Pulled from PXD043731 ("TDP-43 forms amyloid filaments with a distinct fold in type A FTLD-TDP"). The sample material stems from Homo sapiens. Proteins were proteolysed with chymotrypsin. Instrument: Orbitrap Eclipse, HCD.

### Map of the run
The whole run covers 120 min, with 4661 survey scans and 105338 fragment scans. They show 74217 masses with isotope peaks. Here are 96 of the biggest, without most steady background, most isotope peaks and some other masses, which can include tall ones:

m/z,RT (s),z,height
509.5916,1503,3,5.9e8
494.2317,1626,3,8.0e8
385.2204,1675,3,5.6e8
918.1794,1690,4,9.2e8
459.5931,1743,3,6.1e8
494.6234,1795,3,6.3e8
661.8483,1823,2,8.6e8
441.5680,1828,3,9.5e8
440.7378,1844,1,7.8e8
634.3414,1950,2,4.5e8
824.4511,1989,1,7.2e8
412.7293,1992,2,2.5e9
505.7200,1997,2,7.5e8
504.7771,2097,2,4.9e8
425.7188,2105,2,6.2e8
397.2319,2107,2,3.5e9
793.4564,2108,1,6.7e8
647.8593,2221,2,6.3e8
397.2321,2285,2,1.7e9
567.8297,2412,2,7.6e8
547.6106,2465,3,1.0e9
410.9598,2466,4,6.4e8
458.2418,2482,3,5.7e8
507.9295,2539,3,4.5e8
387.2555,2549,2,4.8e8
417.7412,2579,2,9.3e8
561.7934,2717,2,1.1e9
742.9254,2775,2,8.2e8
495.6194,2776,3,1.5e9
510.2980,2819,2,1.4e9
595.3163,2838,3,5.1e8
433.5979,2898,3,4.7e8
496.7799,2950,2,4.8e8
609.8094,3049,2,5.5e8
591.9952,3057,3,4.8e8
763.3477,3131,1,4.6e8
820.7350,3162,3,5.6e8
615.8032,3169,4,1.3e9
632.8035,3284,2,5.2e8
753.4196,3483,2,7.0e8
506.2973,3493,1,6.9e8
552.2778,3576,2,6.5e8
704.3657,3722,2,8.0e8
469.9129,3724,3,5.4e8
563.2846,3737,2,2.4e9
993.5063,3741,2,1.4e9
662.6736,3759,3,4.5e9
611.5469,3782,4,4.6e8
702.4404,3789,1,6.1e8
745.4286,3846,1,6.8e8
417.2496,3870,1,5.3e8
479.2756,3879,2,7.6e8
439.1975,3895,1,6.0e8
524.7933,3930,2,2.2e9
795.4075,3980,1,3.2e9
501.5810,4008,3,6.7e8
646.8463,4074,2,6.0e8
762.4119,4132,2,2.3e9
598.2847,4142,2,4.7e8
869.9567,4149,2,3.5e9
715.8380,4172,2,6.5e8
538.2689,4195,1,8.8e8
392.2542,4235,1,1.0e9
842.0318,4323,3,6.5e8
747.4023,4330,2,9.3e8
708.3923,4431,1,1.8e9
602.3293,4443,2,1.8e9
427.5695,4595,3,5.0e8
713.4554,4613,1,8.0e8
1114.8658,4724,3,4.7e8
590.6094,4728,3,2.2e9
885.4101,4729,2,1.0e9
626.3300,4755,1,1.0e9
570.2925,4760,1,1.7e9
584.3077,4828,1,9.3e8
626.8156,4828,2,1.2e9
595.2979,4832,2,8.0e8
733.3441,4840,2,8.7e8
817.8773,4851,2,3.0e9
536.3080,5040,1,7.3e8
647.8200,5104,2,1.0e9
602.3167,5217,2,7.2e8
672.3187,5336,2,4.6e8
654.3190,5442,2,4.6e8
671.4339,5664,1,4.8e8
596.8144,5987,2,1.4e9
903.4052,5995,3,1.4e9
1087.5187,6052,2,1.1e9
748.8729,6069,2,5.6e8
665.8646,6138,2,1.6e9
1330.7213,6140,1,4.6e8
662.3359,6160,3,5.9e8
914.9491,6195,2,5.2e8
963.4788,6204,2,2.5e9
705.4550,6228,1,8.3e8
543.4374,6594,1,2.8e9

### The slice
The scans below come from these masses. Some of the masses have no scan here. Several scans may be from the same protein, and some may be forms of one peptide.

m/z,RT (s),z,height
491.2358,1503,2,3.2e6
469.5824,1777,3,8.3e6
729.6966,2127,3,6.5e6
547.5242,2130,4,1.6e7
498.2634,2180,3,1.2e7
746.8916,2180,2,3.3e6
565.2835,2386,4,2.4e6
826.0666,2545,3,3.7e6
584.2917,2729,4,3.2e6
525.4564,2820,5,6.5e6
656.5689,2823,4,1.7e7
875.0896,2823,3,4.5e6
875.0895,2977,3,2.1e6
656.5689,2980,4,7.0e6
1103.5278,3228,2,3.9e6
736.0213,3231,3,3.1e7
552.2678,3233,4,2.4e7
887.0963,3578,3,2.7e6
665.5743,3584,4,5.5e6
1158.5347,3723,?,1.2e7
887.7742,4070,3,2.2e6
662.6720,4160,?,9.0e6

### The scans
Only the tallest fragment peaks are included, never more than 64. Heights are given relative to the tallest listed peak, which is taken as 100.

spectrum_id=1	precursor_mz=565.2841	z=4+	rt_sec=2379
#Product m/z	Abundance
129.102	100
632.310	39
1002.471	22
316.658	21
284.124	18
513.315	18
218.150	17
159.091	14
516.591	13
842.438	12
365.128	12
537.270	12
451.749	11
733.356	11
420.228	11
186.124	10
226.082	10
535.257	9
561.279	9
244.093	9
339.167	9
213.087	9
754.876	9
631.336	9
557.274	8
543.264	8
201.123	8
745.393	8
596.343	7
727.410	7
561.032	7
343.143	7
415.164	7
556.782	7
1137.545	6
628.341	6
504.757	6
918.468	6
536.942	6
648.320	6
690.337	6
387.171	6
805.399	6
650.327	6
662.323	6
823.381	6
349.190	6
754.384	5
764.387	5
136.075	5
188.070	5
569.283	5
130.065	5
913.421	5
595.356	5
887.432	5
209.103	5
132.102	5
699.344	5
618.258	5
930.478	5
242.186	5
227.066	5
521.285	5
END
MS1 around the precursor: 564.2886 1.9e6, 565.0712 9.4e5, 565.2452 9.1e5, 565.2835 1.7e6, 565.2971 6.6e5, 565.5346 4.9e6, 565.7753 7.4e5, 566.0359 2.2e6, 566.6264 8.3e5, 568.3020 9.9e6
Best candidate: QDIKKPAEDEWGKTPDAMKA - 0.99
Marked peaks:
159.09 → imm. W
201.12 → y2-NH3
218.15 → y2
226.08 → b2-H2O
227.07 → b2-NH3
244.09 → b2
284.12 → int PDA
316.66 → y6^2+
339.17 → b3-H2O
349.19 → y3
415.16 → int PDAM
420.23 → y4
504.76 → b9-NH3^2+
535.26 → y5
543.26 → int PDAMK
561.03 → p-NH3^4+
561.28 → p-NH3^4+ iso1
595.36 → b5-H2O
596.34 → b5-NH3
632.31 → y6
690.34 → b12-H2O^2+
699.34 → b12^2+
733.36 → y7
754.38 → b13-H2O^2+
754.88 → b13-NH3^2+
805.40 → b14-NH3^2+
823.38 → y15^2+
887.43 → y16^2+
918.47 → y9
1137.55 → b10-NH3

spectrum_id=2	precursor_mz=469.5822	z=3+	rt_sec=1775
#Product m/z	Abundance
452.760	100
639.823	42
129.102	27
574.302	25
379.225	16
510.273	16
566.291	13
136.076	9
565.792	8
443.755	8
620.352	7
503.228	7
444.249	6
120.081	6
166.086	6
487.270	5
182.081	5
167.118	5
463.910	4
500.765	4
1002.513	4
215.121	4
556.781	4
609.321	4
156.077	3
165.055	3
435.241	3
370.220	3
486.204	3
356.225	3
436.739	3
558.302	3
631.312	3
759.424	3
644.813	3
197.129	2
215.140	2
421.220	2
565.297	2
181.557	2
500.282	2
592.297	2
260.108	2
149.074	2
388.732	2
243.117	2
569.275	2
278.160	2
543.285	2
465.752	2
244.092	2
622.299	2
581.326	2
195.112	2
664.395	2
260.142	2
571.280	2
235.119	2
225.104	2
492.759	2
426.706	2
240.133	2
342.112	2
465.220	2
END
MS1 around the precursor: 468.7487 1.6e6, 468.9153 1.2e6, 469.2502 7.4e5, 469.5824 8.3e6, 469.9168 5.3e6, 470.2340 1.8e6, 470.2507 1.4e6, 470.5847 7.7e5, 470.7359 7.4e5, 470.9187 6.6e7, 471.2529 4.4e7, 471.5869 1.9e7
Best candidate: KMQN[Deamidated]QRGGRALF - 0.99
Marked peaks:
120.08 → imm. F
166.09 → y1
243.12 → b2-NH3
244.09 → int QN[Deamidated]
260.11 → int MQ
260.14 → b2
388.73 → y7^2+
444.25 → y8-NH3^2+
452.76 → y8^2+
463.91 → p-NH3^3+
486.20 → b4-NH3
503.23 → b4
510.27 → y9^2+
565.79 → y10-NH3^2+
574.30 → y10^2+
620.35 → y6
631.31 → y11-NH3^2+
639.82 → y11^2+
759.42 → y7-NH3
1002.51 → y9-NH3

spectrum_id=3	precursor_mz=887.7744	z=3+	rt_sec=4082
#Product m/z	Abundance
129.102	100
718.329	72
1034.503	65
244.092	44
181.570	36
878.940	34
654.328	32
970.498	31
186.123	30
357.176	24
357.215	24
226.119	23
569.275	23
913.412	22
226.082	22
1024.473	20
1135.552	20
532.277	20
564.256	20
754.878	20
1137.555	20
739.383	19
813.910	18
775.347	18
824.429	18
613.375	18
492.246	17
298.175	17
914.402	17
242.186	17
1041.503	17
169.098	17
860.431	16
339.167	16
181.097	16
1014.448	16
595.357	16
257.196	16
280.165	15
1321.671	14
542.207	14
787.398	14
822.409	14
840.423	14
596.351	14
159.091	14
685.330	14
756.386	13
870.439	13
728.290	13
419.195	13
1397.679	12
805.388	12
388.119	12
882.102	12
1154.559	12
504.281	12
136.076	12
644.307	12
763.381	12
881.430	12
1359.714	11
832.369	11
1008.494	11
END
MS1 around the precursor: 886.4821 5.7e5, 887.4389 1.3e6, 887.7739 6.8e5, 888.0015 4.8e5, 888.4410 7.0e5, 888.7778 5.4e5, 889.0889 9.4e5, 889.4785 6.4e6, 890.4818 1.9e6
Best candidate: QDIKKPAEDEWGKTPDAMKAAM[Oxidation]AL with an M+1 precursor - 0.65; or QDIKKPAEDEWGKTPDAM[Oxidation]KAAMAL with an M+1 precursor - 0.25
Marked peaks, taking the likeliest candidate:
159.09 → imm. W
226.08 → b2-H2O
244.09 → b2
339.17 → b3-H2O
357.18 → b3
357.22 → y4-CH4SO
492.25 → y5
542.21 → int PAEDE
569.28 → b10-NH3^2+
595.36 → b5-H2O
596.35 → b5-NH3
613.38 → b5
728.29 → int PAEDEW
754.88 → b13-NH3^2+
763.38 → b13^2+
805.39 → y8-NH3
813.91 → b14^2+
822.41 → y8
881.43 → p-H2O^3+
970.50 → y10-CH4SO
1008.49 → b9-NH3
1024.47 → y19^2+
1034.50 → y10
1135.55 → y11
1137.56 → b10-NH3
1154.56 → b10
1397.68 → b12

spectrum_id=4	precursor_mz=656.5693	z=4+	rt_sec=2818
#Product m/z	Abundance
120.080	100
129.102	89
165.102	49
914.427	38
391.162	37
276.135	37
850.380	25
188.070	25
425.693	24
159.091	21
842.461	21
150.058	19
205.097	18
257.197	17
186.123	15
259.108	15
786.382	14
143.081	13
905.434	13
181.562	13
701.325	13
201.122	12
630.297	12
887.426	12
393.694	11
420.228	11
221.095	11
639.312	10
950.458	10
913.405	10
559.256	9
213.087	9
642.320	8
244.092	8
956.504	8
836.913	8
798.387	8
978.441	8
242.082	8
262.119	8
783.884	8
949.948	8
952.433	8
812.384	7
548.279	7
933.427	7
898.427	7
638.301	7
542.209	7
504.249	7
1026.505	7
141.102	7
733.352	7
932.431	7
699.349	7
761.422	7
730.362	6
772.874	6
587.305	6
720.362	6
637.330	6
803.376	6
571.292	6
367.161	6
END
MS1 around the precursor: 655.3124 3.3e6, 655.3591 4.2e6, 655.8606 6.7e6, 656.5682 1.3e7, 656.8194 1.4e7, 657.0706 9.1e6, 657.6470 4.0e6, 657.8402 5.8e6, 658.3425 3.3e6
Best candidate: FQDIKKPAEDEWGKTPDAM[Oxidation]KAAM - 0.98
Marked peaks:
120.08 → imm. F
150.06 → y1
159.09 → imm. W
221.10 → y2
259.11 → b2-NH3
276.14 → b2
391.16 → b3
393.69 → y8-CH4SO^2+
420.23 → y4
425.69 → y8^2+
504.25 → b4
542.21 → int PAEDE
559.26 → int PDAM[Oxidation]K
638.30 → y6
642.32 → b11-H2O^2+
772.87 → b13^2+
786.38 → y8-CH4SO
836.91 → b14^2+
850.38 → y8
887.43 → y9-CH4SO
932.43 → y17^2+
933.43 → y9-H2O

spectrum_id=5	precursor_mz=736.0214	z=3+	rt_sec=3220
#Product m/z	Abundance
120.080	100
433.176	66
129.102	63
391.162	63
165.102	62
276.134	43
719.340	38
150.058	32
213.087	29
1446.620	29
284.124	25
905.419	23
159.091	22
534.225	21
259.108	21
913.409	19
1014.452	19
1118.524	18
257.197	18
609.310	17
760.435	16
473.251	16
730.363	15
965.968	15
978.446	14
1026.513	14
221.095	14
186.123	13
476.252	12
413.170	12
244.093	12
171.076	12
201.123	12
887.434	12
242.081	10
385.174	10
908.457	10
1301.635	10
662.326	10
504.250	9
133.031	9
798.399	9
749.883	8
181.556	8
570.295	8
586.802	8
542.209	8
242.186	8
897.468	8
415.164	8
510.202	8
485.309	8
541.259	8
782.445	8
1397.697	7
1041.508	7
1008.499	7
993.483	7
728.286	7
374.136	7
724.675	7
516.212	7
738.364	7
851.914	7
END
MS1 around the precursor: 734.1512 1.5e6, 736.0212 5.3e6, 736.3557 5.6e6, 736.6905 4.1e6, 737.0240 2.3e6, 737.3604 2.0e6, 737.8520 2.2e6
Relative to scan 4, this peptide measures about 417.21 Da lighter. The peaks in common include that scan's b2, b3, b4, y1 and y2. Moved by the same mass: scan 4's y8 to 433.18 (y4 here).
Best candidate: FQDIKKPAEDEWGKTPDAM - 0.99
Marked peaks:
120.08 → imm. F
150.06 → y1
159.09 → imm. W
186.12 → int GK
213.09 → int PD
221.10 → y2
242.19 → int IK
244.09 → int QD
257.20 → int KK
259.11 → b2-NH3
276.13 → b2
284.12 → int PDA
374.14 → b3-NH3
385.17 → int TPDA
391.16 → b3
413.17 → int PAED
415.16 → y4-H2O
433.18 → y4
473.25 → int WGKT
476.25 → a4
485.31 → int DIKK
504.25 → b4
516.21 → y5-H2O
534.23 → y5
542.21 → int PAEDE
586.80 → b10^2+
662.33 → y6
719.34 → y7
728.29 → int PAEDEW
760.44 → b6
851.91 → y15^2+
887.43 → b15^2+
905.42 → y8
908.46 → y16^2+
965.97 → y17^2+
993.48 → b17^2+
1301.64 → b11
1446.62 → y13

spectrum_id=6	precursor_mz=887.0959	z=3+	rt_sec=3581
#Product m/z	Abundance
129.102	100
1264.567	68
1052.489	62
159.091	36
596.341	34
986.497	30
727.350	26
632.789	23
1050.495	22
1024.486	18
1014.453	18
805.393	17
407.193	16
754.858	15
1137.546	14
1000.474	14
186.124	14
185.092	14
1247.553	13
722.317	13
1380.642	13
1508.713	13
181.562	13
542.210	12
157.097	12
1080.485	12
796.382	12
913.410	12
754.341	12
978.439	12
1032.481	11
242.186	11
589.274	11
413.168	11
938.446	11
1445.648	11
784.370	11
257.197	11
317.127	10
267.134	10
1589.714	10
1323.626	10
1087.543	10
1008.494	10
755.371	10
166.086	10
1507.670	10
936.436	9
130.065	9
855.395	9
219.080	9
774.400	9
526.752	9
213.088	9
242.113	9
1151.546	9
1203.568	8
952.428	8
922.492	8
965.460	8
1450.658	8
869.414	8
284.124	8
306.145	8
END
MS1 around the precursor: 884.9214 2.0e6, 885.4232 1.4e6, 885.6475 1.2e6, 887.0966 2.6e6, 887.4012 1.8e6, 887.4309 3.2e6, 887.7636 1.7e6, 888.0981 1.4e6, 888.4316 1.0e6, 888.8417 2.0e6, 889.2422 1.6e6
Best candidate: [Gln->pyro-Glu]-QDIKKPAEDEWGKTPDAM[Oxidation]KAAM[Oxidation]AL - 0.90
Marked peaks:
159.09 → imm. W
284.12 → int PDA
413.17 → int PAED
542.21 → int PAEDE
596.34 → b5
754.86 → b13^2+
796.38 → b14-H2O^2+
805.39 → b14^2+
938.45 → b17-NH3^2+
986.50 → y10-CH4SO
1000.47 → y19-CH4SO^2+
1008.49 → b9
1032.48 → y19^2+
1050.50 → y10
1087.54 → y11-CH4SO
1137.55 → b10
1151.55 → y11
1323.63 → b11
1380.64 → b12
1508.71 → b13

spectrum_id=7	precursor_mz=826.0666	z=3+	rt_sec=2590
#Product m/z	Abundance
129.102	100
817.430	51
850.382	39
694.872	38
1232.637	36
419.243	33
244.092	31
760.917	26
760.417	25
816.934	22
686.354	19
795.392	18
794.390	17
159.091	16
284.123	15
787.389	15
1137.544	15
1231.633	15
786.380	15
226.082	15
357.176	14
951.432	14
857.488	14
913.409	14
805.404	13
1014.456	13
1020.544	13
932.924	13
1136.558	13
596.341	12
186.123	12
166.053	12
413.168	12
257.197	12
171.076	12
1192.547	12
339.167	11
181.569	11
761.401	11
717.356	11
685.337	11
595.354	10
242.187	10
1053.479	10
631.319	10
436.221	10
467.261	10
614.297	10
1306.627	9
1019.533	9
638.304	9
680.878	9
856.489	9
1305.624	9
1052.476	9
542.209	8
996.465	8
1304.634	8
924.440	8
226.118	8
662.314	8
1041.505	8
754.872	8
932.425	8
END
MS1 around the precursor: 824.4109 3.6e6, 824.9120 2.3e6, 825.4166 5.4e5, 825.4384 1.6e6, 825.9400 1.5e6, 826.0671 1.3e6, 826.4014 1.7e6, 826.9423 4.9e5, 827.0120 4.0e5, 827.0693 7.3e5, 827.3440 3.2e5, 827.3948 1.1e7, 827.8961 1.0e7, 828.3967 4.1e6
Against scan 4, this peptide measures about 147.07 Da lighter. Recurring here: scan 4's y6, y8 and y17^2+. Shifted by that mass: that scan's b3 to 244.09 (b2 here), b4 to 357.18 (b3 here).
Best candidate: QDIKKPAEDEWGKTPDAMKAAM[Oxidation] - 0.80; or QDIKKPAEDEWGKTPDAM[Oxidation]KAAM - 0.10
Marked peaks, taking the likeliest candidate:
159.09 → imm. W
166.05 → y1
226.08 → b2-H2O
244.09 → b2
284.12 → int PDA
339.17 → b3-H2O
357.18 → b3
413.17 → int PAED
436.22 → y4
467.26 → b4-H2O
542.21 → int PAEDE
595.35 → b5-H2O
596.34 → b5-NH3
614.30 → int PDAMKA
638.30 → y6
662.31 → b11-NH3^2+
754.87 → b13-NH3^2+
786.38 → y8-CH4SO
805.40 → b14-NH3^2+
850.38 → y8
932.43 → y17^2+
932.92 → y17^2+ iso1
951.43 → y9
996.47 → y18^2+
1136.56 → y11
1137.54 → b10-NH3
1304.63 → y12-H2O

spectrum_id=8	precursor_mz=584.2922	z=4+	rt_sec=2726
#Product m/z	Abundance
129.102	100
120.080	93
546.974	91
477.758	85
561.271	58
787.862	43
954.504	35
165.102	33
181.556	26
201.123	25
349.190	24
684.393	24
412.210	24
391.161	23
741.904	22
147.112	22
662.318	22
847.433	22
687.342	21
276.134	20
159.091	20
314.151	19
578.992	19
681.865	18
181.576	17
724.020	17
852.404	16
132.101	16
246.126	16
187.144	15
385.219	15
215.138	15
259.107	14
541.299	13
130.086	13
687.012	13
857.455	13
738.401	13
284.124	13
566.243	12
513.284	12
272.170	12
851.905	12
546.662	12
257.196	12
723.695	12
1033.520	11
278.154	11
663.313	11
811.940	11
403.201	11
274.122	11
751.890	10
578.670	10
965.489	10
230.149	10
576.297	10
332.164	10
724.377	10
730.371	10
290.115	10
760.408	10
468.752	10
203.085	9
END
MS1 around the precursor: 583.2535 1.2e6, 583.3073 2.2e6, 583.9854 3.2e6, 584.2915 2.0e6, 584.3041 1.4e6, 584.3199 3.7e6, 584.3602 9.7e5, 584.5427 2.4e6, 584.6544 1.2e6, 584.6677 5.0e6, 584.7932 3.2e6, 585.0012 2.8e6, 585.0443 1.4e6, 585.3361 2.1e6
Relative to scan 5, the neutral mass is about 128.10 Da heavier. Recurring here: that scan's b2 and b3. Moved by the same mass: scan 5's y1 to 278.15 (y2 here), y2 to 349.19 (y3 here), y4 to 561.27 (y5 here), y5 to 662.32 (y6 here), y7 to 847.43 (y8 here).
Best candidate: FQDIKKPAEDEWGKTPDAMK - 0.99
Marked peaks:
120.08 → imm. F
129.10 → y1-H2O
130.09 → y1-NH3
147.11 → y1
159.09 → imm. W
259.11 → b2-NH3
276.13 → b2
278.15 → y2
284.12 → int PDA
332.16 → y3-NH3
349.19 → y3
391.16 → b3
561.27 → y5
662.32 → y6
687.01 → y18^3+
687.34 → y18^3+ iso1
787.86 → y14^2+
847.43 → y8
851.91 → y15^2+
852.40 → y15^2+ iso1
1033.52 → y9

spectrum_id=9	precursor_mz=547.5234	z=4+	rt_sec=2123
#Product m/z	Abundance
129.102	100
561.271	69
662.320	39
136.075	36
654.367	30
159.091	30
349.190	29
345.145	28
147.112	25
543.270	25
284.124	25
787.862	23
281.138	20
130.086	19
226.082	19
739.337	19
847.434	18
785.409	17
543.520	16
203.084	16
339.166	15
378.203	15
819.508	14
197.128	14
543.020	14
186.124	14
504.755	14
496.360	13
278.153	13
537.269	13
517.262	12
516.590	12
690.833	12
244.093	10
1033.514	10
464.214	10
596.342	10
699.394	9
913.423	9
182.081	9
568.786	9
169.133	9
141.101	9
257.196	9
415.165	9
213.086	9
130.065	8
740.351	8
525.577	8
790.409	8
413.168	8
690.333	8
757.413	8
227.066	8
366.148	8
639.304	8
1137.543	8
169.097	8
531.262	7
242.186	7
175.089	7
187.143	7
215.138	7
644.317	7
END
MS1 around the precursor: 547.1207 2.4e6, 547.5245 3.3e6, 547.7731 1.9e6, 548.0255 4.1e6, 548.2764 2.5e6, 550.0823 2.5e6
Against scan 1, the neutral mass is about 71.04 Da lighter. Recurring here: that scan's b2. Moved by the same mass: scan 1's y2 to 147.11 (y1 here), y3 to 278.15 (y2 here), y4 to 349.19 (y3 here), y5 to 464.21 (y4 here), y6 to 561.27 (y5 here).
Best candidate: QDIKKPAEDEWGKTPDAMK - 0.99
Marked peaks:
129.10 → y1-H2O
130.09 → y1-NH3
141.10 → int PA-CO
147.11 → y1
159.09 → imm. W
169.10 → int PA
175.09 → int AM-CO
186.12 → int GK
203.08 → int AM
213.09 → int PD
226.08 → b2-H2O
227.07 → b2-NH3
242.19 → int IK
244.09 → b2
257.20 → int KK
278.15 → y2
281.14 → y5^2+
284.12 → int PDA
339.17 → b3-H2O
349.19 → y3
413.17 → int PAED
415.17 → int PDAM
464.21 → y4
504.76 → b9-NH3^2+
517.26 → y9^2+
525.58 → y14^3+
543.02 → p-H2O^4+
543.27 → p-NH3^4+
543.52 → p-NH3^4+ iso1
561.27 → y5
568.79 → b10-H2O^2+
596.34 → b5-NH3
662.32 → y6
690.33 → b12-H2O^2+
690.83 → b12-NH3^2+
739.34 → y13^2+
787.86 → y14^2+
790.41 → y7
847.43 → y8
1033.51 → y9
1137.54 → b10-NH3

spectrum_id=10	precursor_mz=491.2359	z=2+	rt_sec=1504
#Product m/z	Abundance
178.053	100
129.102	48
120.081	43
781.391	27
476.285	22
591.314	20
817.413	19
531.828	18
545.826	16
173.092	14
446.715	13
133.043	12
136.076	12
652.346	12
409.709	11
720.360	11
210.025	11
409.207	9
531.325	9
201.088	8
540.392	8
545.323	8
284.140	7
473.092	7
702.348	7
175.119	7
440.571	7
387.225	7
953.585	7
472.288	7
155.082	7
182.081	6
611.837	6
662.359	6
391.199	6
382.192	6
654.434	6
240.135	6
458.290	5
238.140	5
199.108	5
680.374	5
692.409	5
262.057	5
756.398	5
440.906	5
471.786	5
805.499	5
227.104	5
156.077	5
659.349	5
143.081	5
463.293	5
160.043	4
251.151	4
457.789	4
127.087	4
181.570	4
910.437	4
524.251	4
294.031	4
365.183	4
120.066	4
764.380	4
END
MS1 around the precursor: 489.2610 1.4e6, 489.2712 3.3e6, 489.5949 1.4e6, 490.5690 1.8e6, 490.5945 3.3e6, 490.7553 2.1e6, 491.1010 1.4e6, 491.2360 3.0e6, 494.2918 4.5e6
Best candidate: AEEKREGY - 0.99
Marked peaks:
136.08 → imm. Y
173.09 → a2
182.08 → y1
201.09 → b2
382.19 → y6-H2O^2+
391.20 → y6^2+
446.72 → y7-H2O^2+
524.25 → y4
652.35 → y5
781.39 → y6
910.44 → y7

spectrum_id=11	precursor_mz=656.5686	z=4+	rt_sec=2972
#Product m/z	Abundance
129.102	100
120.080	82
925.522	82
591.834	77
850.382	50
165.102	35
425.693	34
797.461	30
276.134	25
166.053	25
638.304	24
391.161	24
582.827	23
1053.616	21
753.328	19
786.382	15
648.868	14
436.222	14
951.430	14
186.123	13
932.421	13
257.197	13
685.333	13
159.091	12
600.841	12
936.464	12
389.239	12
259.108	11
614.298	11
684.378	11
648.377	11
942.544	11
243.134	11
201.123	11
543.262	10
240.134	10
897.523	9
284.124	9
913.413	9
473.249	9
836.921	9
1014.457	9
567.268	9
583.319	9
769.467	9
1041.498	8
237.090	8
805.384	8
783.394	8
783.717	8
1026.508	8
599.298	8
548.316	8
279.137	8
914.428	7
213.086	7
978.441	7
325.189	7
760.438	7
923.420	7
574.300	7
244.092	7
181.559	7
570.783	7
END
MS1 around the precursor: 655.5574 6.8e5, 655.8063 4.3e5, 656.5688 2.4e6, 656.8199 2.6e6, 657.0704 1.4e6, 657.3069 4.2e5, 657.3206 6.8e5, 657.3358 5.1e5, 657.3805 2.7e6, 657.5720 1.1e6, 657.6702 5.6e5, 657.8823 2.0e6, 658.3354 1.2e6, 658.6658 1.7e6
The same precursor as scan 4, but 3 min later. A modification may sit on another residue here, which would move the fragments between the two sites. Recurring here: scan 4's b2, b3, b14^2+, y6, y8, y8^2+ and y17^2+.
Best candidate: FQDIKKPAEDEWGKTPDAMKAAM[Oxidation] - 0.99
Marked peaks:
120.08 → imm. F
159.09 → imm. W
166.05 → y1
237.09 → y2
259.11 → b2-NH3
276.13 → b2
284.12 → int PDA
391.16 → b3
425.69 → y8^2+
436.22 → y4
473.25 → int WGKT
543.26 → int PDAMK
567.27 → y5
574.30 → y6-CH4SO
614.30 → int PDAMKA
638.30 → y6
753.33 → y7
760.44 → b6
783.39 → y21^3+
786.38 → y8-CH4SO
836.92 → b14^2+
850.38 → y8
923.42 → y17-H2O^2+
932.42 → y17^2+
951.43 → y9

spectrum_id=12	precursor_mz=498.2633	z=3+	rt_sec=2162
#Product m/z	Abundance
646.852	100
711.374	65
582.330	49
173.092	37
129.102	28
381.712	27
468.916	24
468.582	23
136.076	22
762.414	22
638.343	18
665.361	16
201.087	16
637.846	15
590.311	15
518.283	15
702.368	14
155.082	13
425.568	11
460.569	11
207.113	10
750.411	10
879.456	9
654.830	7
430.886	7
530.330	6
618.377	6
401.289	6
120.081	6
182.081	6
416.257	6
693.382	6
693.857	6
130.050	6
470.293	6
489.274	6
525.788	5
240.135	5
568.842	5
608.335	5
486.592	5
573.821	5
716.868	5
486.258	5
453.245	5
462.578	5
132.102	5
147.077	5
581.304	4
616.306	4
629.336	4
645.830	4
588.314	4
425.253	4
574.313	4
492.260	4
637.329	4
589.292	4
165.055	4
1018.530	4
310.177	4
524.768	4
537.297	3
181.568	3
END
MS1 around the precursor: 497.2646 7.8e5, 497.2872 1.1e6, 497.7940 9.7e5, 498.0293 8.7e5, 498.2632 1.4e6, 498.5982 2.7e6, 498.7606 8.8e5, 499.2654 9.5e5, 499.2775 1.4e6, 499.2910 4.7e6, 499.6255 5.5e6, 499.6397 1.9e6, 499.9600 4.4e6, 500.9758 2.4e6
Best candidate: AEEKREGYERLL - 0.99
Marked peaks:
132.10 → y1
136.08 → imm. Y
173.09 → a2
201.09 → b2
401.29 → y3
492.26 → p-H2O^3+
518.28 → y8^2+
530.33 → y4
573.82 → y9-NH3^2+
582.33 → y9^2+
637.85 → y10-H2O^2+
638.34 → y10-NH3^2+
646.85 → y10^2+
702.37 → y11-H2O^2+
711.37 → y11^2+
750.41 → y6
879.46 → y7
1018.53 → y8-NH3

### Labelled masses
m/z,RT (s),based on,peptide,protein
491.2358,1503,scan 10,AEEKREGY,FTL
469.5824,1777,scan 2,KMQN[Deamidated]QRGGRALF,FTL
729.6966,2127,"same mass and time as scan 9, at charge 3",QDIKKPAEDEWGKTPDAMK,FTL
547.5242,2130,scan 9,QDIKKPAEDEWGKTPDAMK,FTL
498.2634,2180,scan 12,AEEKREGYERLL,FTL
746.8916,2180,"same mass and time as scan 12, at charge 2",AEEKREGYERLL,FTL
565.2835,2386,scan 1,QDIKKPAEDEWGKTPDAMKA,FTL
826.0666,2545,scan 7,QDIKKPAEDEWGKTPDAMKAAM[Oxidation] (site uncertain),FTL
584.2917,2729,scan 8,FQDIKKPAEDEWGKTPDAMK,FTL
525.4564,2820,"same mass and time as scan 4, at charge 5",FQDIKKPAEDEWGKTPDAM[Oxidation]KAAM,FTL
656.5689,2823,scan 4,FQDIKKPAEDEWGKTPDAM[Oxidation]KAAM,FTL
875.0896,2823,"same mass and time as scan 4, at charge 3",FQDIKKPAEDEWGKTPDAM[Oxidation]KAAM,FTL
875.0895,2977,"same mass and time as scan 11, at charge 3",FQDIKKPAEDEWGKTPDAMKAAM[Oxidation],FTL
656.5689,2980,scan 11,FQDIKKPAEDEWGKTPDAMKAAM[Oxidation],FTL
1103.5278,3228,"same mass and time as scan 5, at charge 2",FQDIKKPAEDEWGKTPDAM,FTL
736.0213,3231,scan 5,FQDIKKPAEDEWGKTPDAM,FTL
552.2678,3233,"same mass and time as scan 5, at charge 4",FQDIKKPAEDEWGKTPDAM,FTL
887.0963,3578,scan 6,[Gln->pyro-Glu]-QDIKKPAEDEWGKTPDAM[Oxidation]KAAM[Oxidation]AL,FTL
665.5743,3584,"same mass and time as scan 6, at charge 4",[Gln->pyro-Glu]-QDIKKPAEDEWGKTPDAM[Oxidation]KAAM[Oxidation]AL,FTL
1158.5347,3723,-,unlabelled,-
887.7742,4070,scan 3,QDIKKPAEDEWGKTPDAMKAAM[Oxidation]AL with an M+1 precursor (site uncertain),FTL
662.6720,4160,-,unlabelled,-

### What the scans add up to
- Scans 1, 2, 3, 4, 5, 6, 7, 8, 9, 10, 11 and 12: 10 peptides of Ferritin light chain (FTL, P02792). These scans cover residues 56-103 of its 175 residues.